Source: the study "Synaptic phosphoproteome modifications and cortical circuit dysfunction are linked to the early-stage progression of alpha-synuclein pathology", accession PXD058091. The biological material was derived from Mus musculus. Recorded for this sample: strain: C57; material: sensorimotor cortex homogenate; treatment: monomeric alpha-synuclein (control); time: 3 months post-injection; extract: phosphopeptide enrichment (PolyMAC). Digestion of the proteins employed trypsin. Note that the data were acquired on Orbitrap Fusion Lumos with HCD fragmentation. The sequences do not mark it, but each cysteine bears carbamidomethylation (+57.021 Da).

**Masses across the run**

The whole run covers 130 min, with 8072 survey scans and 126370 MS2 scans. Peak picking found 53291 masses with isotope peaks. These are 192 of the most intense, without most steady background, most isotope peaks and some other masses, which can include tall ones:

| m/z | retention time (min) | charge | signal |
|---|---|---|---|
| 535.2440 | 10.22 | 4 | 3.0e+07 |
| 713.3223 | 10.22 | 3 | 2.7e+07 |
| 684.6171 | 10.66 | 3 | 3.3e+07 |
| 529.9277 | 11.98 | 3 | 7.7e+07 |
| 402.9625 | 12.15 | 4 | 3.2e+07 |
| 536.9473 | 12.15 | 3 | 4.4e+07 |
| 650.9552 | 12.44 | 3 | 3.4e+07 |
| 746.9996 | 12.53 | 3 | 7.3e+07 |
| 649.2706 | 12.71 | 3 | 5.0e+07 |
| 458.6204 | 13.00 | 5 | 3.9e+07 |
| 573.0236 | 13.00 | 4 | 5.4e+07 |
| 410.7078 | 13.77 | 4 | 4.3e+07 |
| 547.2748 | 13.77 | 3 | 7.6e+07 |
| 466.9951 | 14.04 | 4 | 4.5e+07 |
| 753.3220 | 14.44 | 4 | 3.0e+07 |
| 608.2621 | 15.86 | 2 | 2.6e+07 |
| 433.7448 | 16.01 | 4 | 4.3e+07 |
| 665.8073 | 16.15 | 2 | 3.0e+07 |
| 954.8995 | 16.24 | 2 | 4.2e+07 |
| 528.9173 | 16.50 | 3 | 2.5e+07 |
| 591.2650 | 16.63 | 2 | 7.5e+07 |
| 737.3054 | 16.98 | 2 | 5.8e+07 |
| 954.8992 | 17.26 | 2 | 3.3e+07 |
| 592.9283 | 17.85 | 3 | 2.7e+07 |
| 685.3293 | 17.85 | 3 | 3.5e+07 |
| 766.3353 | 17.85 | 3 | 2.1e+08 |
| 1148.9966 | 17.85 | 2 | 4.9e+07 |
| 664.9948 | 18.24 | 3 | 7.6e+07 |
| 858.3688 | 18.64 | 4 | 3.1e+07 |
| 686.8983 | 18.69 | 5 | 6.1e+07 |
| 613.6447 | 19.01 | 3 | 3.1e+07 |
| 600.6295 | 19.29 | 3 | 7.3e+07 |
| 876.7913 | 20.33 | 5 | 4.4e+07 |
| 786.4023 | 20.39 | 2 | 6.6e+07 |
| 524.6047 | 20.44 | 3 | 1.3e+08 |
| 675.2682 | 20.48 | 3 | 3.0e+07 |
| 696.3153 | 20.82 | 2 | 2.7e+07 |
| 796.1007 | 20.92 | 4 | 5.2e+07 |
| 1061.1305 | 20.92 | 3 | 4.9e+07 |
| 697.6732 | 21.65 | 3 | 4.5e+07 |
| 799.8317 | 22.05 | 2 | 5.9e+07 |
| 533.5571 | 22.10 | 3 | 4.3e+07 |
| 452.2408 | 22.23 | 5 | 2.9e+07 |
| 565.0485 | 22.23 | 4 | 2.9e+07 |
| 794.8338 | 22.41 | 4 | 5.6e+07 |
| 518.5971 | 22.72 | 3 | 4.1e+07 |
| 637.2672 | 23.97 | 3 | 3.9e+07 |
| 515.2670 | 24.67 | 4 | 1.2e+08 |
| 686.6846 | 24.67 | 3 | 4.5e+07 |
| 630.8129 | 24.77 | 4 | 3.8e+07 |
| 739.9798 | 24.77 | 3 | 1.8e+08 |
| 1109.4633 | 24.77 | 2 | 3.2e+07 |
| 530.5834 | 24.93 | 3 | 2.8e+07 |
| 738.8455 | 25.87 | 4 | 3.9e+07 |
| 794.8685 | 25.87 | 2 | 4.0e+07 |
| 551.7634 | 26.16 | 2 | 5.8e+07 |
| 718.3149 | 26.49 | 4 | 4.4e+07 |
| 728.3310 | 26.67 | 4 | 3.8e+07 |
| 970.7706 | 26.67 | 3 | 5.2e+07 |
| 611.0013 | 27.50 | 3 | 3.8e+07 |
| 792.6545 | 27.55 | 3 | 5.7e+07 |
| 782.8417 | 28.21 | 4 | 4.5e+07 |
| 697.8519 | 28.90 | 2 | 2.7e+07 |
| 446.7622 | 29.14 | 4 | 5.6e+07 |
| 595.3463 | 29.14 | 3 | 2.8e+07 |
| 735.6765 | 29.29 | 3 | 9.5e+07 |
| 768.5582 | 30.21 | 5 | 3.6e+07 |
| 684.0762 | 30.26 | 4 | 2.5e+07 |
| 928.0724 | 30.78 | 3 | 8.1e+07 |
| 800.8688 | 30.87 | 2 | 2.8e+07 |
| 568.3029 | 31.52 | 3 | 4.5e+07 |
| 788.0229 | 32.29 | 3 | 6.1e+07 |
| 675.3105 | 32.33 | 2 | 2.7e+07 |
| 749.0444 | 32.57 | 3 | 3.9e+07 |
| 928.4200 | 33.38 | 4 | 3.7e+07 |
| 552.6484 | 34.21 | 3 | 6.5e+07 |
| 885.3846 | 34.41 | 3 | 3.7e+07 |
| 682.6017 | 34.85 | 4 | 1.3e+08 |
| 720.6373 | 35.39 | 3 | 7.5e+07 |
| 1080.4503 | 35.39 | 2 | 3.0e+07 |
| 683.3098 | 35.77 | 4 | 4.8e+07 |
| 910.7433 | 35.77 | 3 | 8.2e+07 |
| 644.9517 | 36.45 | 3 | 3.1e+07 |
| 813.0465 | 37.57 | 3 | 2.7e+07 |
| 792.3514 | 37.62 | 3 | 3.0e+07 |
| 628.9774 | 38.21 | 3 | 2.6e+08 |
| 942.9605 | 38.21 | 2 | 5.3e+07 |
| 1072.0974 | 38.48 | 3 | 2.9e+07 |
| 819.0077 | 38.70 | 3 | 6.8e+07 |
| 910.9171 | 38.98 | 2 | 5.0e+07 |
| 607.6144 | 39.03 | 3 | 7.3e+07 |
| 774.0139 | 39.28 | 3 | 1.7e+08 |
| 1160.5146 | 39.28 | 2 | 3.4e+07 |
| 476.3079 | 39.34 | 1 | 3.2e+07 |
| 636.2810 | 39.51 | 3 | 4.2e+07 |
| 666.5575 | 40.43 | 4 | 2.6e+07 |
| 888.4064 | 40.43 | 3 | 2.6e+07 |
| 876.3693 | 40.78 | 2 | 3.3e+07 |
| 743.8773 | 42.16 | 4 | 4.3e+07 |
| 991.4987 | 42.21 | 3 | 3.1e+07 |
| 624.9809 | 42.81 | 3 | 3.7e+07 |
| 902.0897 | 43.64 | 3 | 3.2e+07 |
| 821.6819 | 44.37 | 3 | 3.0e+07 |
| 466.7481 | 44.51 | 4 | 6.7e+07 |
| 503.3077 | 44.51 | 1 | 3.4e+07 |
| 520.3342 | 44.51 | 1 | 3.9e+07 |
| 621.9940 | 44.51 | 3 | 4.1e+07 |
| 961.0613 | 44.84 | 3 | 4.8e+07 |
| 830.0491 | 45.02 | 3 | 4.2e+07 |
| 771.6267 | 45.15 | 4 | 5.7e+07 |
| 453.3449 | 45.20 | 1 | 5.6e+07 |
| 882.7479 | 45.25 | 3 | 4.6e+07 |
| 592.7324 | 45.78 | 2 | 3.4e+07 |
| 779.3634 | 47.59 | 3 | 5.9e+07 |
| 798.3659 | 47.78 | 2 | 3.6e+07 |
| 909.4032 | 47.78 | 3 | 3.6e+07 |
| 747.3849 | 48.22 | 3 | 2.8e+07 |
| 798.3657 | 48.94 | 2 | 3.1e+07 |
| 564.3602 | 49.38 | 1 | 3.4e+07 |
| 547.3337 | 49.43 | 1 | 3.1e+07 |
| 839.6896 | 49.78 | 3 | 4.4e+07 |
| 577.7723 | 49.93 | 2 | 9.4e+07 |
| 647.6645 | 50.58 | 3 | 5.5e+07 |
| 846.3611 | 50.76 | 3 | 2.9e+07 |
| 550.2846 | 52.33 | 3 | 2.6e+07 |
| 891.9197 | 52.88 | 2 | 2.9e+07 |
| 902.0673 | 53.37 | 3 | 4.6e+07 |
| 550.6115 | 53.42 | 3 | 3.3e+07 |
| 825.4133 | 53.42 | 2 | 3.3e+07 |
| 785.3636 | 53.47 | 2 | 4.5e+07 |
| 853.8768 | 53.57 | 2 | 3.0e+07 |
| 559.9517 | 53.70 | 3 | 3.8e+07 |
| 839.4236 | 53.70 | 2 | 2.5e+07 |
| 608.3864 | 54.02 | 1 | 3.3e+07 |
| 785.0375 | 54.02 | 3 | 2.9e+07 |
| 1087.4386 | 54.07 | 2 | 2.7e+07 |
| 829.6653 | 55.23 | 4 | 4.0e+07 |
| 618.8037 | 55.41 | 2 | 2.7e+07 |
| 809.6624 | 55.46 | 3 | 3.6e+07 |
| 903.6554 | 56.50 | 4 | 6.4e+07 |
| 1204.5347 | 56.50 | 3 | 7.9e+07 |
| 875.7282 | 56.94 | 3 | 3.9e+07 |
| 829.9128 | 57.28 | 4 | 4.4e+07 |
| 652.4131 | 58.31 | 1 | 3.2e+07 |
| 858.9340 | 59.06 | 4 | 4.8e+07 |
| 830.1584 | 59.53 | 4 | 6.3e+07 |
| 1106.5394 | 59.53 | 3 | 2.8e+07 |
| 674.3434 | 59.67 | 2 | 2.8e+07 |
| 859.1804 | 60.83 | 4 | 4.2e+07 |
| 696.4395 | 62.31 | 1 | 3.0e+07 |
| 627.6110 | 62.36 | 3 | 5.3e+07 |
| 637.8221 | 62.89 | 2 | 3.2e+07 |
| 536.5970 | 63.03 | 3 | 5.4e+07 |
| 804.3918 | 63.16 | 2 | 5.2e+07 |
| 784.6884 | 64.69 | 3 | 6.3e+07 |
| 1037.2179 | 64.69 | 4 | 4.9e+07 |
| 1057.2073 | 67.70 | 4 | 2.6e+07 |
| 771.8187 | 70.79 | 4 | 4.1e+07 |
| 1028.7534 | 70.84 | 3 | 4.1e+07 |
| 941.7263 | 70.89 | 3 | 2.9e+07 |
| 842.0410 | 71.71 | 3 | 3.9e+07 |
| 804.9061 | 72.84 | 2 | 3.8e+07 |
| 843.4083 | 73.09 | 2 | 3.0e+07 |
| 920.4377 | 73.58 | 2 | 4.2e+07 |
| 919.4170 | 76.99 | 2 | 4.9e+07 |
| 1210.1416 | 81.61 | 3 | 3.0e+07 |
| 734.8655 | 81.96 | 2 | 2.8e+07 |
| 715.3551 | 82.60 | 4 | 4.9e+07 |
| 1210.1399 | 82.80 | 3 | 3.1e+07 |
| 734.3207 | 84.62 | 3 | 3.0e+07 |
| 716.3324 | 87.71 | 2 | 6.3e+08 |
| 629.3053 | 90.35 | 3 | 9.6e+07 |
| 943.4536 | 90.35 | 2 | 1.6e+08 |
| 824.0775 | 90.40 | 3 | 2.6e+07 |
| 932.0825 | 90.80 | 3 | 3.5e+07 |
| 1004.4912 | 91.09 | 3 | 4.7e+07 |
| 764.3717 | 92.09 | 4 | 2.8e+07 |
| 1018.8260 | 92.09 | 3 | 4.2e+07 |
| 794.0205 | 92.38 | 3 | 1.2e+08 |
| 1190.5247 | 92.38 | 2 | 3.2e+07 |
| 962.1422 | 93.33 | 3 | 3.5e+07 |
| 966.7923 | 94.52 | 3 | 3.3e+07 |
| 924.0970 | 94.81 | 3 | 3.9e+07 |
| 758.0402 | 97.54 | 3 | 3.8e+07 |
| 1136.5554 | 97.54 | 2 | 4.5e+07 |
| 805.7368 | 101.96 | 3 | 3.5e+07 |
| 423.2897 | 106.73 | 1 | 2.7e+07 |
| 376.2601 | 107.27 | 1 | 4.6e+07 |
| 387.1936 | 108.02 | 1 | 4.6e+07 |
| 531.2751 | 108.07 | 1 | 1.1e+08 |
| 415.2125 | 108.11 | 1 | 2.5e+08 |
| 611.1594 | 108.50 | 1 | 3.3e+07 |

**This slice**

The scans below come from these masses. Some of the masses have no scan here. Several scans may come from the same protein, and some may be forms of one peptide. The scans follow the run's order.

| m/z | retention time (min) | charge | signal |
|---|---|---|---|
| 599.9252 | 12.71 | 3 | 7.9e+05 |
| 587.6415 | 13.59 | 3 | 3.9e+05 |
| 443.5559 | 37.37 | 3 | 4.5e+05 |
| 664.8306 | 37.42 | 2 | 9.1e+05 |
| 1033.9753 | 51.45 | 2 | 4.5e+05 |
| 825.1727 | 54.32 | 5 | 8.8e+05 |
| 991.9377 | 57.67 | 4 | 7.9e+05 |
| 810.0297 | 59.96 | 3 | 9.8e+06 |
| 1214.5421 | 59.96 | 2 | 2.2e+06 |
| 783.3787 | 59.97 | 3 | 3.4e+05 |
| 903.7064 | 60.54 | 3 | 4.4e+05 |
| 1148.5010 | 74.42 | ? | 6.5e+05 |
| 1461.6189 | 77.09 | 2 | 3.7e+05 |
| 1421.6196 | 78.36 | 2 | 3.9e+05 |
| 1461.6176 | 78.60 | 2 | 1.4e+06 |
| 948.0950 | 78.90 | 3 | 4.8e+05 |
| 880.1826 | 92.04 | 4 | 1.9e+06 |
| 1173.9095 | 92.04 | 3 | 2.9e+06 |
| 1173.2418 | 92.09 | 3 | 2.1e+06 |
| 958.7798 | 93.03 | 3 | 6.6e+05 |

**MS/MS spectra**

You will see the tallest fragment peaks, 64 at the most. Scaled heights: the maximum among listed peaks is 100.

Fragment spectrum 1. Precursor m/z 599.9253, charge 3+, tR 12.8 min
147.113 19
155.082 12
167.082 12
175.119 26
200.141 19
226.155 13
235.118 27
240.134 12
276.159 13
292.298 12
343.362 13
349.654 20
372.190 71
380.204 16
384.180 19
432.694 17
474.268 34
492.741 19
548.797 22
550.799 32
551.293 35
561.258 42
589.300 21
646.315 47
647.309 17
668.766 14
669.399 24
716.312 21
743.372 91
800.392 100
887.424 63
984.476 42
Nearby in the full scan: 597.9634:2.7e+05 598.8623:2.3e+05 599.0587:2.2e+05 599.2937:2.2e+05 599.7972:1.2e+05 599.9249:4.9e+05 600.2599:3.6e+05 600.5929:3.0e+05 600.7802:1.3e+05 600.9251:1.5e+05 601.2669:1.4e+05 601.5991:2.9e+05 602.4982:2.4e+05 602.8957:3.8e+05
Leading candidate: HPS[+79.9663]HSTSPSGPGDEVAR - unlikely, 35%; alternatively HPSHS[+79.9663]TSPSGPGDEVAR - unlikely, 30%; alternatively HPSHSTS[+79.9663]PSGPGDEVAR - unlikely, 25%; alternatively HPSHST[+79.9663]SPSGPGDEVAR - unlikely, 5%
From: Arfaptin-2 (Arfip2, Q8K221)
Ion assignments for the leading candidate:
147.113 19 ?
155.082 12 int GP
167.082 12 ?
175.119 26 y1
200.141 19 ?
226.155 13 ?
235.118 27 b2
240.134 12 ?
276.159 13 ?
292.298 12 ?
343.362 13 ?
349.654 20 ?
372.190 71 y7++
380.204 16 ?
384.180 19 ?
432.694 17 ?
474.268 34 y4
492.741 19 y10++
548.797 22 ?
550.799 32 ?
551.293 35 ?
561.258 42 ?
589.300 21 y5
646.315 47 y6
647.309 17 ?
668.766 14 ?
669.399 24 ?
716.312 21 b7-H3PO4
743.372 91 y7
800.392 100 y8
887.424 63 y9
984.476 42 y10

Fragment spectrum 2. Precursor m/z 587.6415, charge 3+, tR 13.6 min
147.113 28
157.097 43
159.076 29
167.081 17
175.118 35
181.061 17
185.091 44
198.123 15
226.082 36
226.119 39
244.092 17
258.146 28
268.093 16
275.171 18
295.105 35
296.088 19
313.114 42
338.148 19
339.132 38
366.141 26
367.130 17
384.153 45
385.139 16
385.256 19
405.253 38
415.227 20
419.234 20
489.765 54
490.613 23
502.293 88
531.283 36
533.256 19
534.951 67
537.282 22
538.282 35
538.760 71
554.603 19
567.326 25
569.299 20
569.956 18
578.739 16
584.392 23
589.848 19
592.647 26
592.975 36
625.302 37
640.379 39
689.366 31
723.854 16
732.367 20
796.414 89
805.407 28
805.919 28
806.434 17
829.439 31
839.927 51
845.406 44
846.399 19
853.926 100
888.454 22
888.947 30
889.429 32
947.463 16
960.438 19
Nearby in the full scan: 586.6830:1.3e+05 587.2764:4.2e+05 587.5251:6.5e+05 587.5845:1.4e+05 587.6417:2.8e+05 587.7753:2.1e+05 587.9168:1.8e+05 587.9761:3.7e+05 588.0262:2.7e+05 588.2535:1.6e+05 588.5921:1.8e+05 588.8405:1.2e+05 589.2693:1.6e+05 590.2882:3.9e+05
Leading candidate: ASPQTTKAS[+79.9663]PQAKPLR - likely, 80%; alternatively ASPQTT[+79.9663]KASPQAKPLR - unlikely, 10%
From: Protein bassoon (Bsn, O88737)
Ion assignments for the leading candidate:
147.113 28 ?
157.097 43 ?
159.076 29 b2
167.081 17 ?
175.118 35 y1
181.061 17 ?
185.091 44 ?
198.123 15 ?
226.082 36 ?
226.119 39 ?
244.092 17 ?
258.146 28 ?
268.093 16 ?
275.171 18 ?
295.105 35 ?
296.088 19 ?
313.114 42 ?
338.148 19 ?
339.132 38 ?
366.141 26 ?
367.130 17 ?
384.153 45 ?
385.139 16 ?
385.256 19 y3
405.253 38 y7++
415.227 20 ?
419.234 20 ?
489.765 54 ?
490.613 23 ?
502.293 88 ?
531.283 36 ?
533.256 19 ?
534.951 67 y14+++
537.282 22 ?
538.282 35 ?
538.760 71 ?
554.603 19 ?
567.326 25 ?
569.299 20 ?
569.956 18 ?
578.739 16 ?
584.392 23 y5
589.848 19 y11-H3PO4++
592.647 26 ?
592.975 36 ?
625.302 37 ?
640.379 39 y12-H3PO4++
689.366 31 y12++
723.854 16 ?
732.367 20 ?
796.414 89 ?
805.407 28 ?
805.919 28 ?
806.434 17 ?
829.439 31 ?
839.927 51 ?
845.406 44 ?
846.399 19 ?
853.926 100 ?
888.454 22 ?
888.947 30 ?
889.429 32 ?
947.463 16 ?
960.438 19 ?

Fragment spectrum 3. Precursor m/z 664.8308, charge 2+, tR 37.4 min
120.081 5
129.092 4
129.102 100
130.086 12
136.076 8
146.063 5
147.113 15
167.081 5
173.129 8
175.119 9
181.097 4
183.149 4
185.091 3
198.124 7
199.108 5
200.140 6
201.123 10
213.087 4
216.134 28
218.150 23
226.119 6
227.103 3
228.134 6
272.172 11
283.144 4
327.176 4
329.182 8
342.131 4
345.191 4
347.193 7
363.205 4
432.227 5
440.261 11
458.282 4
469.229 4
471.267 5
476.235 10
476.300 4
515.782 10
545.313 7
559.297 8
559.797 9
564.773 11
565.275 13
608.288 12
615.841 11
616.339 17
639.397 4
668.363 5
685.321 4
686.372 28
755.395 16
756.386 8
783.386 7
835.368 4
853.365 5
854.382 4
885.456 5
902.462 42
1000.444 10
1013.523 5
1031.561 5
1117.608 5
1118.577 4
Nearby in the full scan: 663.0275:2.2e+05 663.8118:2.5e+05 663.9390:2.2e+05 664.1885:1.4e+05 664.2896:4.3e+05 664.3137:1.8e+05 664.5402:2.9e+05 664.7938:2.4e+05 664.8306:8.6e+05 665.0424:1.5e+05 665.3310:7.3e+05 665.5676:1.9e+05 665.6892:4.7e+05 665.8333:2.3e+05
Leading candidate: ISKFS[+79.9663]PIEEAK - confident, 99%
From: Protein bassoon (Bsn, O88737)
Ion assignments:
120.081 5 imm F
129.092 4 ?
129.102 100 y1-H2O
130.086 12 y1-NH3
136.076 8 ?
146.063 5 ?
147.113 15 y1
167.081 5 ?
173.129 8 a2
175.119 9 ?
181.097 4 ?
183.149 4 ?
185.091 3 ?
198.124 7 int SK-H2O
199.108 5 ?
200.140 6 y2-H2O
201.123 10 b2
213.087 4 ?
216.134 28 int SK
218.150 23 y2
226.119 6 ?
227.103 3 ?
228.134 6 ?
272.172 11 ?
283.144 4 ?
327.176 4 ?
329.182 8 y3-H2O
342.131 4 ?
345.191 4 int SKF-H2O
347.193 7 y3
363.205 4 int SKF
432.227 5 ?
440.261 11 ?
458.282 4 b4-H2O
469.229 4 int PIEE
471.267 5 ?
476.235 10 y4
476.300 4 ?
515.782 10 y9-H3PO4++
545.313 7 b5-H3PO4
559.297 8 y10-H3PO4++
559.797 9 y10-H3PO4++ isotope
564.773 11 y9++
565.275 13 y9++ isotope
608.288 12 y10++
615.841 11 precursor-H3PO4++
616.339 17 ?
639.397 4 ?
668.363 5 y6-H2O
685.321 4 ?
686.372 28 y6
755.395 16 y7-H3PO4
756.386 8 ?
783.386 7 ?
835.368 4 y7-H2O
853.365 5 y7
854.382 4 ?
885.456 5 ?
902.462 42 y8-H3PO4
1000.444 10 y8
1013.523 5 b9-H3PO4
1031.561 5 ?
1117.608 5 ?
1118.577 4 ?

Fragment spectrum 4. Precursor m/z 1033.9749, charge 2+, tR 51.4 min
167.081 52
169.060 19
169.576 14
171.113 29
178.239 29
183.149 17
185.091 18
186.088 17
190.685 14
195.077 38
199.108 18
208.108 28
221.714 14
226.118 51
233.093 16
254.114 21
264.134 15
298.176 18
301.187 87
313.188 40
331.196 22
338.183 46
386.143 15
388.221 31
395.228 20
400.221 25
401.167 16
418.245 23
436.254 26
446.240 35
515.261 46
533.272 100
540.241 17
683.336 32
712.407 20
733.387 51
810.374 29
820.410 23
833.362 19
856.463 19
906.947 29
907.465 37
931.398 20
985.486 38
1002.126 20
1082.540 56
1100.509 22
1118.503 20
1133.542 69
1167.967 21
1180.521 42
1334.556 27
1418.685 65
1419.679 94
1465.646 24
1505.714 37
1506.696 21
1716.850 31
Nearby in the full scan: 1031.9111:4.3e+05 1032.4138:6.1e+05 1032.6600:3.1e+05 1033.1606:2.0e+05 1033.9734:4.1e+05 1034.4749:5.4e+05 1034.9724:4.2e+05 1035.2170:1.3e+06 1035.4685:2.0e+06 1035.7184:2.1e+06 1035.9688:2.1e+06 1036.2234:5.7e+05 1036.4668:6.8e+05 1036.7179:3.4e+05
Leading candidate: SS[+79.9663]PPLSPSTPSESPTFSPGK - likely, 65%; alternatively S[+79.9663]SPPLSPSTPSESPTFSPGK - unlikely, 25%
From: Protein bassoon (Bsn, O88737)
Ion assignments for the leading candidate:
167.081 52 ?
169.060 19 ?
169.576 14 ?
171.113 29 ?
178.239 29 ?
183.149 17 ?
185.091 18 ?
186.088 17 ?
190.685 14 ?
195.077 38 ?
199.108 18 ?
208.108 28 ?
221.714 14 ?
226.118 51 ?
233.093 16 ?
254.114 21 b3-H3PO4
264.134 15 ?
298.176 18 int PLS
301.187 87 y3
313.188 40 ?
331.196 22 ?
338.183 46 ?
386.143 15 ?
388.221 31 y4
395.228 20 int PPLS
400.221 25 ?
401.167 16 int PSES
418.245 23 ?
436.254 26 ?
446.240 35 ?
515.261 46 ?
533.272 100 ?
540.241 17 ?
683.336 32 ?
712.407 20 ?
733.387 51 y7
810.374 29 ?
820.410 23 y8
833.362 19 ?
856.463 19 ?
906.947 29 y18++
907.465 37 ?
931.398 20 ?
985.486 38 ?
1002.126 20 ?
1082.540 56 ?
1100.509 22 ?
1118.503 20 ?
1133.542 69 y11
1167.967 21 ?
1180.521 42 ?
1334.556 27 b13
1418.685 65 y14
1419.679 94 y14 isotope
1465.646 24 ?
1505.714 37 y15
1506.696 21 ?
1716.850 31 ?

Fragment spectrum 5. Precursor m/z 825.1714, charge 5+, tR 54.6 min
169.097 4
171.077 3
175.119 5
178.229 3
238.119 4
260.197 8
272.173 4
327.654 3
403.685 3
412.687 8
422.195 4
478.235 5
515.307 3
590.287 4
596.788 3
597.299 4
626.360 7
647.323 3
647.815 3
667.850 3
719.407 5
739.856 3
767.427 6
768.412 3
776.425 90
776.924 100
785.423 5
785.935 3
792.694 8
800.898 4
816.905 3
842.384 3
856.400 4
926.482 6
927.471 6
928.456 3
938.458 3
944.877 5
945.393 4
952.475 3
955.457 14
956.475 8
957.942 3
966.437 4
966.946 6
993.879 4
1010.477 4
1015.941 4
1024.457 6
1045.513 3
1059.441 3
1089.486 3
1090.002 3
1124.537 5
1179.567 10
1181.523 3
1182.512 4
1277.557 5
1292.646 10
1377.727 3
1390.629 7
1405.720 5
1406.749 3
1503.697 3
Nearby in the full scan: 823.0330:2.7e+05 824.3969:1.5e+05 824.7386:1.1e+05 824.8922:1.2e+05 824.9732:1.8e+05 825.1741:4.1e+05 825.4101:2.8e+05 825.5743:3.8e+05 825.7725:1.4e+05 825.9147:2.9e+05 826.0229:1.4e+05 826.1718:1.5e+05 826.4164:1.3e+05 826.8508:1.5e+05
Leading candidate: SRGEHSSTLPASTPSYTSGTSPTSLSSLEEDSDSS[+79.9663]PSRR as its M+1 isotope - unlikely, 10%; alternatively SRGEHSSTLPASTPSYTSGTS[+79.9663]PTSLSSLEEDSDSSPSRR as its M+1 isotope - unlikely, 10%; alternatively SRGEHSSTLPAS[+79.9663]TPSYTSGTSPTSLSSLEEDSDSSPSRR as its M+1 isotope - unlikely, 10%; alternatively SRGEHSSTLPAST[+79.9663]PSYTSGTSPTSLSSLEEDSDSSPSRR as its M+1 isotope - unlikely, 10%
From: Protein bassoon (Bsn, O88737), if the peptide is right
Ion assignments for the leading candidate:
169.097 4 ?
171.077 3 ?
175.119 5 y1
178.229 3 ?
238.119 4 ?
260.197 8 ?
272.173 4 ?
327.654 3 b6++
403.685 3 ?
412.687 8 b8-H2O++
422.195 4 ?
478.235 5 b9++
515.307 3 y4
590.287 4 ?
596.788 3 b12-H2O++
597.299 4 ?
626.360 7 ?
647.323 3 b13-H2O++
647.815 3 b13-NH3++
667.850 3 ?
719.407 5 ?
739.856 3 b15-NH3++
767.427 6 ?
768.412 3 ?
776.425 90 ?
776.924 100 ?
785.423 5 ?
785.935 3 ?
792.694 8 ?
800.898 4 ?
816.905 3 ?
842.384 3 b8
856.400 4 ?
926.482 6 ?
927.471 6 a9
928.456 3 ?
938.458 3 ?
944.877 5 ?
945.393 4 ?
952.475 3 ?
955.457 14 b9
956.475 8 ?
957.942 3 ?
966.437 4 y18-H3PO4++
966.946 6 y18-H3PO4++ isotope
993.879 4 ?
1010.477 4 ?
1015.941 4 ?
1024.457 6 ?
1045.513 3 ?
1059.441 3 ?
1089.486 3 ?
1090.002 3 ?
1124.537 5 ?
1179.567 10 ?
1181.523 3 y22++
1182.512 4 ?
1277.557 5 ?
1292.646 10 ?
1377.727 3 ?
1390.629 7 ?
1405.720 5 ?
1406.749 3 ?
1503.697 3 ?

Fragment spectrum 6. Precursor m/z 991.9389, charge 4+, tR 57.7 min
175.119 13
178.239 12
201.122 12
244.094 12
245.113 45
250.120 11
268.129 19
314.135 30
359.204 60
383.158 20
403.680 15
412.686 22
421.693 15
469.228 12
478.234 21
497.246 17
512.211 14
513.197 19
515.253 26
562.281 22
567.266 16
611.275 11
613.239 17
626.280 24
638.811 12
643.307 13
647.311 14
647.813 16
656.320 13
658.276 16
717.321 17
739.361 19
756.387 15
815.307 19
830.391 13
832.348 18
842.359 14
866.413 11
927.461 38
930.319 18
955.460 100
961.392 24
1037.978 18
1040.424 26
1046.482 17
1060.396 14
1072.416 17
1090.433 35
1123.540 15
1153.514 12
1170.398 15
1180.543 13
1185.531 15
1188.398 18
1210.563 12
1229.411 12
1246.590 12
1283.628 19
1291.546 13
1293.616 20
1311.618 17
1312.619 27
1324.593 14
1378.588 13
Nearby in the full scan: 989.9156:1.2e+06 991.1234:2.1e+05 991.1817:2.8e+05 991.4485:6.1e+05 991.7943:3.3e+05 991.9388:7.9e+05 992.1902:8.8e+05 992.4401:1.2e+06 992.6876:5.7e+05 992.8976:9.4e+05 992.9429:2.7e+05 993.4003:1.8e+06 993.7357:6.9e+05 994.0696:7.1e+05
Leading candidate: SRGEHSSTLPASTPSYTSGTSPTSLSSLEEDSDSS[+79.9663]PSR - likely, 70%; alternatively SRGEHSSTLPASTPSYTSGTSPTSLSSLEEDSDS[+79.9663]SPSR - unlikely, 20%
From: Protein bassoon (Bsn, O88737)
Ion assignments for the leading candidate:
175.119 13 y1
178.239 12 ?
201.122 12 int SL
244.094 12 ?
245.113 45 ?
250.120 11 ?
268.129 19 ?
314.135 30 ?
359.204 60 y3
383.158 20 ?
403.680 15 ?
412.686 22 b8-H2O++
421.693 15 b8++
469.228 12 b9-H2O++
478.234 21 b9++
497.246 17 ?
512.211 14 ?
513.197 19 ?
515.253 26 y5-H3PO4
562.281 22 b11++
567.266 16 b5
611.275 11 ?
613.239 17 y5
626.280 24 ?
638.811 12 ?
643.307 13 ?
647.311 14 b13-H2O++
647.813 16 b13-NH3++
656.320 13 b13++
658.276 16 ?
717.321 17 y7-H3PO4
739.361 19 b15-H2O++
756.387 15 ?
815.307 19 y7
830.391 13 ?
832.348 18 y8-H3PO4
842.359 14 b8
866.413 11 ?
927.461 38 a9
930.319 18 y8
955.460 100 b9
961.392 24 y9-H3PO4
1037.978 18 b21-NH3++
1040.424 26 ?
1046.482 17 b21++
1060.396 14 ?
1072.416 17 ?
1090.433 35 y10-H3PO4
1123.540 15 b11
1153.514 12 ?
1170.398 15 y10-H2O
1180.543 13 b24-NH3++
1185.531 15 ?
1188.398 18 y10
1210.563 12 b12
1229.411 12 ?
1246.590 12 ?
1283.628 19 a13
1291.546 13 ?
1293.616 20 b13-H2O
1311.618 17 b13
1312.619 27 b13 isotope
1324.593 14 ?
1378.588 13 ?

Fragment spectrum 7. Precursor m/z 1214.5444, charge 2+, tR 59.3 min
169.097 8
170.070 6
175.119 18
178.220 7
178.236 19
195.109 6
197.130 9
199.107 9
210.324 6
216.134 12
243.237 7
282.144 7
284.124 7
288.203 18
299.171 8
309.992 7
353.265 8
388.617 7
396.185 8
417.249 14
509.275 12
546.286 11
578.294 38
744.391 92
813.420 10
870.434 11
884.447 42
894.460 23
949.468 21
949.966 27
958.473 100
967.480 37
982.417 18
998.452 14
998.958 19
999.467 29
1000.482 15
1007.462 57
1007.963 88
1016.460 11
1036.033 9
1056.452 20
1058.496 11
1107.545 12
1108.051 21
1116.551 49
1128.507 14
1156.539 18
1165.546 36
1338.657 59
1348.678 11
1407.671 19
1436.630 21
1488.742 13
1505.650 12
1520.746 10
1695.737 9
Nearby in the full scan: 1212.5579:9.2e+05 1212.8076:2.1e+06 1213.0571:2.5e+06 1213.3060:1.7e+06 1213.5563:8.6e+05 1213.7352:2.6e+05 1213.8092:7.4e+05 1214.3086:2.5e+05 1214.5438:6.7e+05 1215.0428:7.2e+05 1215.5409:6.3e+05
Leading candidate: SKTPPSNLS[+79.9663]PIEDAS[+79.9663]PTEELR - probable, 90%
From: Protein bassoon (Bsn, O88737)
Ion assignments:
169.097 8 ?
170.070 6 ?
175.119 18 y1
178.220 7 ?
178.236 19 ?
195.109 6 ?
197.130 9 ?
199.107 9 b2-NH3
210.324 6 ?
216.134 12 b2
243.237 7 ?
282.144 7 int PPS
284.124 7 ?
288.203 18 y2
299.171 8 b3-H2O
309.992 7 ?
353.265 8 ?
388.617 7 ?
396.185 8 int PPSN
417.249 14 y3
509.275 12 int PPSNL
546.286 11 y4
578.294 38 ?
744.391 92 y6
813.420 10 ?
870.434 11 ?
884.447 42 y8-H3PO4
894.460 23 b9-H3PO4
949.468 21 ?
949.966 27 ?
958.473 100 ?
967.480 37 ?
982.417 18 y8
998.452 14 ?
998.958 19 ?
999.467 29 y9-H3PO4
1000.482 15 ?
1007.462 57 y18-H3PO4++
1007.963 88 y18-H3PO4++ isotope
1016.460 11 ?
1036.033 9 ?
1056.452 20 y18++
1058.496 11 ?
1107.545 12 ?
1108.051 21 ?
1116.551 49 ?
1128.507 14 y10-H3PO4
1156.539 18 ?
1165.546 36 precursor-H3PO4++
1338.657 59 y12-H3PO4
1348.678 11 b13-H3PO4
1407.671 19 ?
1436.630 21 y12
1488.742 13 ?
1505.650 12 y13-H3PO4
1520.746 10 ?
1695.737 9 ?

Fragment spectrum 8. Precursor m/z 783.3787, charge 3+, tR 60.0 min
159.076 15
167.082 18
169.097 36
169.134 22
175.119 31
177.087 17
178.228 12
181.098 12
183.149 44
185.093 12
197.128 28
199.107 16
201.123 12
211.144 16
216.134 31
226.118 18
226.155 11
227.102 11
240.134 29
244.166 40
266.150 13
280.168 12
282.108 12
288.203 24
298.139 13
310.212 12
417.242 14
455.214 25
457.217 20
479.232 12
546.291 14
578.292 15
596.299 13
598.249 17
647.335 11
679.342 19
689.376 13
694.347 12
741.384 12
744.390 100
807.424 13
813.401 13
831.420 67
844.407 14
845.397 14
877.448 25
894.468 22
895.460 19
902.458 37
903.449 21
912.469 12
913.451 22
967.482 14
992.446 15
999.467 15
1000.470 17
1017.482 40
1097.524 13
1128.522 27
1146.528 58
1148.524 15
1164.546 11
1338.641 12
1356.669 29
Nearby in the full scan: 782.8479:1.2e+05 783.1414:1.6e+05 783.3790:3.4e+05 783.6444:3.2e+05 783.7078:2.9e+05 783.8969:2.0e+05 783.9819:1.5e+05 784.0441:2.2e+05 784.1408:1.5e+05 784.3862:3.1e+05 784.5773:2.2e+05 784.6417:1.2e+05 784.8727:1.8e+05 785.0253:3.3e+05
Against scan 7, the neutral mass is about 79.96 Da lighter. The peaks in common include scan 7's b2, y1, y2, y3, y4 and y6. Moved by the same mass: scan 7's y8 to 902.458, y12 to 1356.669.
Leading candidate: SKT[+79.9663]PPSNLSPIEDASPTEELR - possible, 50%; alternatively SKTPPS[+79.9663]NLSPIEDASPTEELR - unlikely, 30%; alternatively SKTPPSNLS[+79.9663]PIEDASPTEELR - unlikely, 5%
From: Protein bassoon (Bsn, O88737)
Ion assignments for the leading candidate:
159.076 15 int AS
167.082 18 int PS-H2O
169.097 36 ?
169.134 22 ?
175.119 31 y1
177.087 17 ?
178.228 12 ?
181.098 12 ?
183.149 44 int PI-CO
185.093 12 int PS
197.128 28 ?
199.107 16 b2-NH3
201.123 12 int LS
211.144 16 int PI
216.134 31 b2
226.118 18 ?
226.155 11 ?
227.102 11 ?
240.134 29 ?
244.166 40 ?
266.150 13 ?
280.168 12 ?
282.108 12 ?
288.203 24 y2
298.139 13 ?
310.212 12 ?
417.242 14 y3
455.214 25 int PIED
457.217 20 ?
479.232 12 ?
546.291 14 y4
578.292 15 ?
596.299 13 ?
598.249 17 ?
647.335 11 y5
679.342 19 ?
689.376 13 ?
694.347 12 b7-H3PO4
741.384 12 ?
744.390 100 y6
807.424 13 ?
813.401 13 ?
831.420 67 y7
844.407 14 ?
845.397 14 ?
877.448 25 ?
894.468 22 b9-H3PO4
895.460 19 ?
902.458 37 y8
903.449 21 ?
912.469 12 ?
913.451 22 ?
967.482 14 y18-H2O++
992.446 15 b9
999.467 15 y9-H2O
1000.470 17 y9-H2O isotope
1017.482 40 y9
1097.524 13 ?
1128.522 27 y10-H2O
1146.528 58 y10
1148.524 15 ?
1164.546 11 ?
1338.641 12 ?
1356.669 29 y12

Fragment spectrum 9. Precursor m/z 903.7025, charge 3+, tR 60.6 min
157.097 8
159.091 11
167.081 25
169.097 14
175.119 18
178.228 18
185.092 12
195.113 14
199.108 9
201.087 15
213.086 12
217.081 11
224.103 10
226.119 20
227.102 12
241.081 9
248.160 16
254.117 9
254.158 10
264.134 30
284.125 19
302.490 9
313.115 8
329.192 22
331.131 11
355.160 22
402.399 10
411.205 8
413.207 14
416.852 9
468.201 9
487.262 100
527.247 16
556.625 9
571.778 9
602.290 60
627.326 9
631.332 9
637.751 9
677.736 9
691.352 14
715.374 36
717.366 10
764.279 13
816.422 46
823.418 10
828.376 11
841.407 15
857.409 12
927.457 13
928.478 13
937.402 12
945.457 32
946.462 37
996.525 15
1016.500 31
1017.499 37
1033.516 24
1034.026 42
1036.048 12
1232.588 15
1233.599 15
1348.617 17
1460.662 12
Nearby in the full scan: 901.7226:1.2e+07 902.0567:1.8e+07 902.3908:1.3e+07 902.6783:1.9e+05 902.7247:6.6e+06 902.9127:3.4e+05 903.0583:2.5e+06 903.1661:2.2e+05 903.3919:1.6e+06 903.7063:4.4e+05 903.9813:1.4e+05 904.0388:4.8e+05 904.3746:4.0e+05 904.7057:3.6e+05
Leading candidate: SSCSEYSPS[+79.9663]PSLDSEAETLDGGPTR - unlikely, 25%; alternatively S[+79.9663]SCSEYSPSPSLDSEAETLDGGPTR - unlikely, 20%; alternatively SSCSEYS[+79.9663]PSPSLDSEAETLDGGPTR - unlikely, 15%; alternatively SSCS[+79.9663]EYSPSPSLDSEAETLDGGPTR - unlikely, 10%
From: Protein bassoon (Bsn, O88737), if the peptide is right
Ion assignments for the leading candidate:
157.097 8 ?
159.091 11 ?
167.081 25 ?
169.097 14 ?
175.119 18 y1
178.228 18 ?
185.092 12 ?
195.113 14 ?
199.108 9 ?
201.087 15 ?
213.086 12 ?
217.081 11 ?
224.103 10 ?
226.119 20 ?
227.102 12 ?
241.081 9 ?
248.160 16 ?
254.117 9 ?
254.158 10 ?
264.134 30 ?
284.125 19 ?
302.490 9 ?
313.115 8 ?
329.192 22 ?
331.131 11 ?
355.160 22 ?
402.399 10 ?
411.205 8 ?
413.207 14 ?
416.852 9 ?
468.201 9 ?
487.262 100 y5
527.247 16 ?
556.625 9 ?
571.778 9 ?
602.290 60 y6
627.326 9 ?
631.332 9 ?
637.751 9 ?
677.736 9 ?
691.352 14 ?
715.374 36 y7
717.366 10 ?
764.279 13 ?
816.422 46 y8
823.418 10 ?
828.376 11 ?
841.407 15 ?
857.409 12 ?
927.457 13 y9-H2O
928.478 13 ?
937.402 12 ?
945.457 32 y9
946.462 37 y9 isotope
996.525 15 ?
1016.500 31 y10
1017.499 37 y10 isotope
1033.516 24 ?
1034.026 42 ?
1036.048 12 ?
1232.588 15 ?
1233.599 15 ?
1348.617 17 ?
1460.662 12 ?

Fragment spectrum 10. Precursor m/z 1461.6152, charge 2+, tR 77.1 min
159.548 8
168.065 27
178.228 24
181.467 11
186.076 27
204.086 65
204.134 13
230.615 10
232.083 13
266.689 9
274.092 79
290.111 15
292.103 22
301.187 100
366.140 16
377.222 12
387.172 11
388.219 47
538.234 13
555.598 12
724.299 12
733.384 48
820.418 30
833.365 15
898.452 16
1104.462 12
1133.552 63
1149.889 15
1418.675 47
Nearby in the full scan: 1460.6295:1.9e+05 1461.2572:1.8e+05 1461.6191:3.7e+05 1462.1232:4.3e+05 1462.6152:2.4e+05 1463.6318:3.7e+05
Leading candidate: GYSYFTGSS[+79.9663]PPLS[+79.9663]PSTPSESPTFSPGK - unlikely, 30%; alternatively GYS[+79.9663]YFTGSSPPLS[+79.9663]PSTPSESPTFSPGK - unlikely, 15%; alternatively GYSYFTGS[+79.9663]SPPLS[+79.9663]PSTPSESPTFSPGK - unlikely, 10%; alternatively GYS[+79.9663]YFTGSS[+79.9663]PPLSPSTPSESPTFSPGK - unlikely, 5%
From: Protein bassoon (Bsn, O88737), if the peptide is right
Ion assignments for the leading candidate:
159.548 8 ?
168.065 27 ?
178.228 24 ?
181.467 11 ?
186.076 27 ?
204.086 65 ?
204.134 13 y2
230.615 10 ?
232.083 13 ?
266.689 9 ?
274.092 79 ?
290.111 15 b3-H2O
292.103 22 ?
301.187 100 y3
366.140 16 ?
377.222 12 ?
387.172 11 ?
388.219 47 y4
538.234 13 ?
555.598 12 ?
724.299 12 ?
733.384 48 y7
820.418 30 y8
833.365 15 ?
898.452 16 ?
1104.462 12 ?
1133.552 63 y11
1149.889 15 ?
1418.675 47 y14

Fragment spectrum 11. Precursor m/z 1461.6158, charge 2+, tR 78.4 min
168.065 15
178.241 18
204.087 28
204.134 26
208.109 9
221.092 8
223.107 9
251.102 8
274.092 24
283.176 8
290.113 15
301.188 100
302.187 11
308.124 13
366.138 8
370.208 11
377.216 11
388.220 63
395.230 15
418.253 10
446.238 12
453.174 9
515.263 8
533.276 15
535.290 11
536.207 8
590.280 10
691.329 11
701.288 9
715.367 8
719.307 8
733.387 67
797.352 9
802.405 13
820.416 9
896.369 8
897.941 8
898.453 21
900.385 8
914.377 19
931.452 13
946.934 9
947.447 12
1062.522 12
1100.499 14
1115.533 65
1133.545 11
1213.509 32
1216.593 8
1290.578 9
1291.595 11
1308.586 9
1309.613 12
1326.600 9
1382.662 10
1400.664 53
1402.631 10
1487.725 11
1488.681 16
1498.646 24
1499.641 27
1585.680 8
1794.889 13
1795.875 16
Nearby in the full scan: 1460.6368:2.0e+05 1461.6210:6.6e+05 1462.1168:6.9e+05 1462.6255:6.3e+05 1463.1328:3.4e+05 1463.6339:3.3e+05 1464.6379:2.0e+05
Leading candidate: GYSYFTGSS[+79.9663]PPLSPSTPSES[+79.9663]PTFSPGK - likely, 70%; alternatively GYSYFTGS[+79.9663]SPPLSPSTPSES[+79.9663]PTFSPGK - unlikely, 25%
From: Protein bassoon (Bsn, O88737)
Ion assignments for the leading candidate:
168.065 15 ?
178.241 18 ?
204.087 28 ?
204.134 26 y2
208.109 9 ?
221.092 8 b2
223.107 9 int YS-CO
251.102 8 int YS
274.092 24 ?
283.176 8 y3-H2O
290.113 15 b3-H2O
301.188 100 y3
302.187 11 ?
308.124 13 b3
366.138 8 ?
370.208 11 y4-H2O
377.216 11 ?
388.220 63 y4
395.230 15 int PPLS
418.253 10 ?
446.238 12 ?
453.174 9 b4-H2O
515.263 8 ?
533.276 15 ?
535.290 11 y5
536.207 8 ?
590.280 10 ?
691.329 11 ?
701.288 9 ?
715.367 8 y7-H2O
719.307 8 b6
733.387 67 y7
797.352 9 ?
802.405 13 y8-H3PO4
820.416 9 ?
896.369 8 ?
897.941 8 y18-H3PO4++
898.453 21 ?
900.385 8 y8
914.377 19 ?
931.452 13 y9-H3PO4
946.934 9 y18++
947.447 12 ?
1062.522 12 ?
1100.499 14 ?
1115.533 65 y11-H3PO4
1133.545 11 ?
1213.509 32 y11
1216.593 8 y12-H3PO4
1290.578 9 ?
1291.595 11 ?
1308.586 9 ?
1309.613 12 ?
1326.600 9 b13-H3PO4
1382.662 10 ?
1400.664 53 y14-H3PO4
1402.631 10 ?
1487.725 11 ?
1488.681 16 ?
1498.646 24 y14
1499.641 27 y14 isotope
1585.680 8 y15
1794.889 13 y18-H3PO4
1795.875 16 ?

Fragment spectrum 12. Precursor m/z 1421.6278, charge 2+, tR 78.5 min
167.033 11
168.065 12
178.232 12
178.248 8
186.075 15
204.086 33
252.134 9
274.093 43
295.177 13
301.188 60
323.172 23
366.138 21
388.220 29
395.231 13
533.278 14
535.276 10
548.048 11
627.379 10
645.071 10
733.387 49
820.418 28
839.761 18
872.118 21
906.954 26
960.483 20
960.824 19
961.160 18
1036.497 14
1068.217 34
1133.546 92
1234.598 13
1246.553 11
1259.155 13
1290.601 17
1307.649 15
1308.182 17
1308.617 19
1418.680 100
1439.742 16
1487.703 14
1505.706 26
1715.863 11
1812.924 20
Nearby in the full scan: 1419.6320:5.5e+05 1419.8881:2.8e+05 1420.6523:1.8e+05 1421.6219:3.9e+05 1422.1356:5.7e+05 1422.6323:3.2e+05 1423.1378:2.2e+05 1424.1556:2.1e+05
Leading candidate: GYSYFTGSS[+79.9663]PPLSPSTPSESPTFSPGK - possible, 45%; alternatively GYS[+79.9663]YFTGSSPPLSPSTPSESPTFSPGK - unlikely, 15%; alternatively GYSYFTGS[+79.9663]SPPLSPSTPSESPTFSPGK - unlikely, 15%; alternatively GYSYFT[+79.9663]GSSPPLSPSTPSESPTFSPGK - unlikely, 10%
From: Protein bassoon (Bsn, O88737), if the peptide is right
Ion assignments for the leading candidate:
167.033 11 ?
168.065 12 ?
178.232 12 ?
178.248 8 ?
186.075 15 ?
204.086 33 ?
252.134 9 ?
274.093 43 ?
295.177 13 ?
301.188 60 y3
323.172 23 ?
366.138 21 ?
388.220 29 y4
395.231 13 int PPLS
533.278 14 ?
535.276 10 ?
548.048 11 ?
627.379 10 ?
645.071 10 ?
733.387 49 y7
820.418 28 y8
839.761 18 ?
872.118 21 ?
906.954 26 y18++
960.483 20 ?
960.824 19 ?
961.160 18 ?
1036.497 14 y10
1068.217 34 ?
1133.546 92 y11
1234.598 13 y12
1246.553 11 ?
1259.155 13 ?
1290.601 17 ?
1307.649 15 ?
1308.182 17 ?
1308.617 19 ?
1418.680 100 y14
1439.742 16 ?
1487.703 14 y15-H2O
1505.706 26 y15
1715.863 11 y17
1812.924 20 y18

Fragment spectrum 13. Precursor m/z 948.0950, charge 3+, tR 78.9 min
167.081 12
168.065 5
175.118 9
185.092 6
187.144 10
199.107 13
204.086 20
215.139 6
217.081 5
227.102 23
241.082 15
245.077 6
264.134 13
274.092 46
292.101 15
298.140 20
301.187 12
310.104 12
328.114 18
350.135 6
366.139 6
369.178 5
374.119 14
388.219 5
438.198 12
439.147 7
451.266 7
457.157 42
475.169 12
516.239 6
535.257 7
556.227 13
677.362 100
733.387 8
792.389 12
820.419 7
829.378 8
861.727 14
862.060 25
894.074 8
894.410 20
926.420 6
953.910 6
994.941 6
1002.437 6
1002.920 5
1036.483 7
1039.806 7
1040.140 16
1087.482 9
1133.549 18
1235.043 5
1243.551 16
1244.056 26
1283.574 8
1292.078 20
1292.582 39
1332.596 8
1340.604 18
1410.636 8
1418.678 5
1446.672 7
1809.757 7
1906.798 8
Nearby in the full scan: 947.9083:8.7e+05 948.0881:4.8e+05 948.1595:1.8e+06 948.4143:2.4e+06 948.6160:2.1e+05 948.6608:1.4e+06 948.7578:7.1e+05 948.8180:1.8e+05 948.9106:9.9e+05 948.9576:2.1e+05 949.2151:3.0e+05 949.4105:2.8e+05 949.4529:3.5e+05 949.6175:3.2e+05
Leading candidate: GYSY[+79.9663]FTGSSPPLSPSTPSESPTFSPGK - unlikely, 30%; alternatively GY[+79.9663]SYFTGSSPPLSPSTPSESPTFSPGK - unlikely, 25%; alternatively GYSYFTGSSPPLS[+79.9663]PSTPSESPTFSPGK - unlikely, 10%; alternatively GYSYFTGSS[+79.9663]PPLSPSTPSESPTFSPGK - unlikely, 10%
From: Protein bassoon (Bsn, O88737), if the peptide is right
Ion assignments for the leading candidate:
167.081 12 ?
168.065 5 ?
175.118 9 ?
185.092 6 ?
187.144 10 ?
199.107 13 ?
204.086 20 ?
215.139 6 ?
217.081 5 ?
227.102 23 ?
241.082 15 ?
245.077 6 ?
264.134 13 ?
274.092 46 ?
292.101 15 ?
298.140 20 ?
301.187 12 y3
310.104 12 ?
328.114 18 ?
350.135 6 ?
366.139 6 ?
369.178 5 ?
374.119 14 ?
388.219 5 y4
438.198 12 ?
439.147 7 ?
451.266 7 ?
457.157 42 ?
475.169 12 ?
516.239 6 ?
535.257 7 ?
556.227 13 ?
677.362 100 ?
733.387 8 y7
792.389 12 ?
820.419 7 y8
829.378 8 ?
861.727 14 ?
862.060 25 ?
894.074 8 ?
894.410 20 ?
926.420 6 ?
953.910 6 ?
994.941 6 ?
1002.437 6 ?
1002.920 5 ?
1036.483 7 ?
1039.806 7 ?
1040.140 16 ?
1087.482 9 ?
1133.549 18 y11
1235.043 5 ?
1243.551 16 ?
1244.056 26 ?
1283.574 8 ?
1292.078 20 ?
1292.582 39 ?
1332.596 8 ?
1340.604 18 ?
1410.636 8 ?
1418.678 5 y14
1446.672 7 ?
1809.757 7 ?
1906.798 8 ?

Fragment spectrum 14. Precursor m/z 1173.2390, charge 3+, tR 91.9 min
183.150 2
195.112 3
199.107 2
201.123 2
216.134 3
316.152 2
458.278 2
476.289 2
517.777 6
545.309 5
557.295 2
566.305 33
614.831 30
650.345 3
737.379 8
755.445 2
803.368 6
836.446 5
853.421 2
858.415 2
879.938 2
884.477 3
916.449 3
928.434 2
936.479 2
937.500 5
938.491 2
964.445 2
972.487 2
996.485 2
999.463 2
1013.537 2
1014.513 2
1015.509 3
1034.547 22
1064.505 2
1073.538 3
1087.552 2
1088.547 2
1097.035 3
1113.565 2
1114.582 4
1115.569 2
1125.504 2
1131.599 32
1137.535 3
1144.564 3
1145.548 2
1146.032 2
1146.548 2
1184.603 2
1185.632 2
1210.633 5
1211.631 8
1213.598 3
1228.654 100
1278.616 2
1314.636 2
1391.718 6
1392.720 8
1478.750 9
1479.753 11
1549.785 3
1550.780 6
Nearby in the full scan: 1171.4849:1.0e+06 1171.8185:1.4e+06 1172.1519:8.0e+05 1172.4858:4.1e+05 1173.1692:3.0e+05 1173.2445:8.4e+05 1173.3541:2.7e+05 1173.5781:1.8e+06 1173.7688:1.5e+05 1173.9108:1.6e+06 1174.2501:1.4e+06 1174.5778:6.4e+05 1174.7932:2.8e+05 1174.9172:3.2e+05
Leading candidate: ISKFS[+79.9663]PIEEAKDVESDLASYPPPTVSSSLTSR - likely, 80%; alternatively IS[+79.9663]KFSPIEEAKDVESDLASYPPPTVSSSLTSR - unlikely, 20%
From: Protein bassoon (Bsn, O88737)
Ion assignments for the leading candidate:
183.150 2 ?
195.112 3 int PP
199.107 2 int PT
201.123 2 b2
216.134 3 int SK
316.152 2 int VES
458.278 2 b4-H2O
476.289 2 b4
517.777 6 y10++
545.309 5 b5-H3PO4
557.295 2 y11-H2O++
566.305 33 y11++
614.831 30 y12++
650.345 3 y6
737.379 8 y7
755.445 2 b7-H3PO4
803.368 6 ?
836.446 5 y8
853.421 2 b7
858.415 2 ?
879.938 2 ?
884.477 3 ?
916.449 3 ?
928.434 2 b16++
936.479 2 ?
937.500 5 y9
938.491 2 ?
964.445 2 b8-H2O
972.487 2 ?
996.485 2 ?
999.463 2 ?
1013.537 2 b9-H3PO4
1014.513 2 ?
1015.509 3 ?
1034.547 22 y10
1064.505 2 ?
1073.538 3 ?
1087.552 2 ?
1088.547 2 ?
1097.035 3 ?
1113.565 2 ?
1114.582 4 y11-NH3
1115.569 2 ?
1125.504 2 ?
1131.599 32 y11
1137.535 3 ?
1144.564 3 ?
1145.548 2 ?
1146.032 2 ?
1146.548 2 ?
1184.603 2 ?
1185.632 2 ?
1210.633 5 y12-H2O
1211.631 8 y12-NH3
1213.598 3 ?
1228.654 100 y12
1278.616 2 ?
1314.636 2 ?
1391.718 6 y13
1392.720 8 y13 isotope
1478.750 9 y14
1479.753 11 y14 isotope
1549.785 3 y15
1550.780 6 y15 isotope

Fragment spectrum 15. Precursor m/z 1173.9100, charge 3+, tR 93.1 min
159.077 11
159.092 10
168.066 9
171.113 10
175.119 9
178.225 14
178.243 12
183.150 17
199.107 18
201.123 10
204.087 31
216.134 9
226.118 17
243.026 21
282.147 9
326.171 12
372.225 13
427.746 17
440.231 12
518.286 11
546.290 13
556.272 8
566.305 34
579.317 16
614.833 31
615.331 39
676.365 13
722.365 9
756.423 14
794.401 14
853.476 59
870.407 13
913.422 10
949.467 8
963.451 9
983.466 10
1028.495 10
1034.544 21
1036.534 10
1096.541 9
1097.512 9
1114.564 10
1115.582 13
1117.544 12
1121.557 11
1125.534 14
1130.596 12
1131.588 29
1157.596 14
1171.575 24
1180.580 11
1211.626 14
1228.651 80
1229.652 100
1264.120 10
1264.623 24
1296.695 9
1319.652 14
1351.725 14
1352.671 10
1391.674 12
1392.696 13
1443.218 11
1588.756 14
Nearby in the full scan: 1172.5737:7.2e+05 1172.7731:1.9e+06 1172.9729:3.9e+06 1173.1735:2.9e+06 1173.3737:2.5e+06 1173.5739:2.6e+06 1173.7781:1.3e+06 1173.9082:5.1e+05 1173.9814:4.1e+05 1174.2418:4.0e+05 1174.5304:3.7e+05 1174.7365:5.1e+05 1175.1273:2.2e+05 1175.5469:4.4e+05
Leading candidate: ISKFS[+79.9663]PIEEAKDVESDLASYPPPTVSSSLTSR as its M+2 isotope - possible, 55%
From: Protein bassoon (Bsn, O88737), if the peptide is right
Ion assignments:
159.077 11 ?
159.092 10 ?
168.066 9 ?
171.113 10 ?
175.119 9 y1
178.225 14 ?
178.243 12 ?
183.150 17 ?
199.107 18 ?
201.123 10 b2
204.087 31 ?
216.134 9 ?
226.118 17 ?
243.026 21 ?
282.147 9 ?
326.171 12 ?
372.225 13 ?
427.746 17 ?
440.231 12 ?
518.286 11 ?
546.290 13 y5-NH3
556.272 8 ?
566.305 34 y11++
579.317 16 int PPPTVS
614.833 31 y12++
615.331 39 y12++ isotope
676.365 13 ?
722.365 9 ?
756.423 14 ?
794.401 14 ?
853.476 59 ?
870.407 13 ?
913.422 10 ?
949.467 8 ?
963.451 9 ?
983.466 10 ?
1028.495 10 ?
1034.544 21 y10
1036.534 10 ?
1096.541 9 b20-H3PO4++
1097.512 9 ?
1114.564 10 y11-NH3
1115.582 13 ?
1117.544 12 ?
1121.557 11 ?
1125.534 14 ?
1130.596 12 ?
1131.588 29 y11
1157.596 14 ?
1171.575 24 ?
1180.580 11 ?
1211.626 14 y12-NH3
1228.651 80 y12
1229.652 100 y12 isotope
1264.120 10 ?
1264.623 24 ?
1296.695 9 ?
1319.652 14 ?
1351.725 14 ?
1352.671 10 ?
1391.674 12 ?
1392.696 13 ?
1443.218 11 ?
1588.756 14 ?

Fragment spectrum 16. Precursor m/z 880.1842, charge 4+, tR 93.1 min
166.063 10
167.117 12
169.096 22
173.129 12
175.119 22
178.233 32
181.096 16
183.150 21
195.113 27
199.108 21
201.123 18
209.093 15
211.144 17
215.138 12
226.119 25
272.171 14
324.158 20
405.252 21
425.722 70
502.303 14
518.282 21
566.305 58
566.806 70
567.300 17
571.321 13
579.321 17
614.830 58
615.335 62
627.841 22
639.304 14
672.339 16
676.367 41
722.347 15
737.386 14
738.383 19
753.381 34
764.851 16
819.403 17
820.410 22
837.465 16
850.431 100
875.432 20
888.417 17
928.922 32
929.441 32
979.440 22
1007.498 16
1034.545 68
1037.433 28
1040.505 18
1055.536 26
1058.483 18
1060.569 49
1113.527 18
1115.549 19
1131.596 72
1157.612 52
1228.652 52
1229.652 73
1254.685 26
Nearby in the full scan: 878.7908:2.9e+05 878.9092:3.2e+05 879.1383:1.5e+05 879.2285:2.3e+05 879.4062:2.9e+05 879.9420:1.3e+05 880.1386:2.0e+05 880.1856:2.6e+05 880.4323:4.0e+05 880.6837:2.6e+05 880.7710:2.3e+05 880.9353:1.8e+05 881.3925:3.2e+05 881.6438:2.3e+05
Leading candidate: ISKFS[+79.9663]PIEEAKDVESDLASYPPPTVSSSLTSR - possible, 50%
From: Protein bassoon (Bsn, O88737), if the peptide is right
Ion assignments:
166.063 10 ?
167.117 12 ?
169.096 22 ?
173.129 12 a2
175.119 22 y1
178.233 32 ?
181.096 16 ?
183.150 21 ?
195.113 27 ?
199.108 21 ?
201.123 18 b2
209.093 15 ?
211.144 17 ?
215.138 12 ?
226.119 25 ?
272.171 14 ?
324.158 20 ?
405.252 21 ?
425.722 70 ?
502.303 14 ?
518.282 21 ?
566.305 58 y11++
566.806 70 y11++ isotope
567.300 17 ?
571.321 13 ?
579.321 17 ?
614.830 58 y12++
615.335 62 y12++ isotope
627.841 22 ?
639.304 14 ?
672.339 16 ?
676.367 41 ?
722.347 15 ?
737.386 14 y7
738.383 19 ?
753.381 34 ?
764.851 16 ?
819.403 17 ?
820.410 22 ?
837.465 16 ?
850.431 100 ?
875.432 20 ?
888.417 17 ?
928.922 32 ?
929.441 32 ?
979.440 22 ?
1007.498 16 ?
1034.545 68 y10
1037.433 28 ?
1040.505 18 ?
1055.536 26 ?
1058.483 18 ?
1060.569 49 ?
1113.527 18 ?
1115.549 19 ?
1131.596 72 y11
1157.612 52 ?
1228.652 52 y12
1229.652 73 y12 isotope
1254.685 26 ?

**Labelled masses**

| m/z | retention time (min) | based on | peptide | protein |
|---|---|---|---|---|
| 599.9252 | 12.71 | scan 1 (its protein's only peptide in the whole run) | HPS[+79.9663]HSTSPSGPGDEVAR (site uncertain) | Arfip2 (rests on one peptide) |
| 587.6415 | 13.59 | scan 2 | ASPQTTKAS[+79.9663]PQAKPLR (site uncertain) | Bsn |
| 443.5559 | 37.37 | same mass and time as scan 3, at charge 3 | ISKFS[+79.9663]PIEEAK | Bsn |
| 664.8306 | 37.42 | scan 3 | ISKFS[+79.9663]PIEEAK | Bsn |
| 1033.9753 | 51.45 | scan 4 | SS[+79.9663]PPLSPSTPSESPTFSPGK (site uncertain) | Bsn |
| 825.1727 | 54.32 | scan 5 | SRGEHSSTLPASTPSYTSGTSPTSLSSLEEDSDSS[+79.9663]PSRR as its M+1 isotope (only a guess) | Bsn, if the peptide is right |
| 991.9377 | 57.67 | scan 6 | SRGEHSSTLPASTPSYTSGTSPTSLSSLEEDSDSS[+79.9663]PSR (site uncertain) | Bsn |
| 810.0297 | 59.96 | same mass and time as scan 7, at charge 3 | SKTPPSNLS[+79.9663]PIEDAS[+79.9663]PTEELR | Bsn |
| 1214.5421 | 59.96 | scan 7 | SKTPPSNLS[+79.9663]PIEDAS[+79.9663]PTEELR | Bsn |
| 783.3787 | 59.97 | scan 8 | SKT[+79.9663]PPSNLSPIEDASPTEELR (site uncertain) | Bsn |
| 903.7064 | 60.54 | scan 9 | SSCSEYSPS[+79.9663]PSLDSEAETLDGGPTR (only a guess) | Bsn, if the peptide is right |
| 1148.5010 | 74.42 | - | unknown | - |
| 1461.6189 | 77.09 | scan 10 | GYSYFTGSS[+79.9663]PPLS[+79.9663]PSTPSESPTFSPGK (only a guess) | Bsn, if the peptide is right |
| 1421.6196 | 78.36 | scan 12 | GYSYFTGSS[+79.9663]PPLSPSTPSESPTFSPGK (only a guess) | Bsn, if the peptide is right |
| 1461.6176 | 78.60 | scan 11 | GYSYFTGSS[+79.9663]PPLSPSTPSES[+79.9663]PTFSPGK (site uncertain) | Bsn |
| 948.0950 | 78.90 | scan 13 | GYSY[+79.9663]FTGSSPPLSPSTPSESPTFSPGK (only a guess) | Bsn, if the peptide is right |
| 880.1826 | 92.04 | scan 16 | ISKFS[+79.9663]PIEEAKDVESDLASYPPPTVSSSLTSR (uncertain) | Bsn, if the peptide is right |
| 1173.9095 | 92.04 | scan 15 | ISKFS[+79.9663]PIEEAKDVESDLASYPPPTVSSSLTSR as its M+2 isotope (uncertain) | Bsn, if the peptide is right |
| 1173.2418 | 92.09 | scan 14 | ISKFS[+79.9663]PIEEAKDVESDLASYPPPTVSSSLTSR (site uncertain) | Bsn |
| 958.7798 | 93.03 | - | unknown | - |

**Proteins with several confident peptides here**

- Scans 2, 3, 4, 6, 7, 8, 11 and 14: 7 peptides of Protein bassoon (Bsn, O88737). These scans cover residues 592-607, 985-1022, 1100-1120, 1474-1500 and 3378-3409 of its 3942 residues. Scans 5, 9, 10, 12, 13, 15 and 16 may belong here too.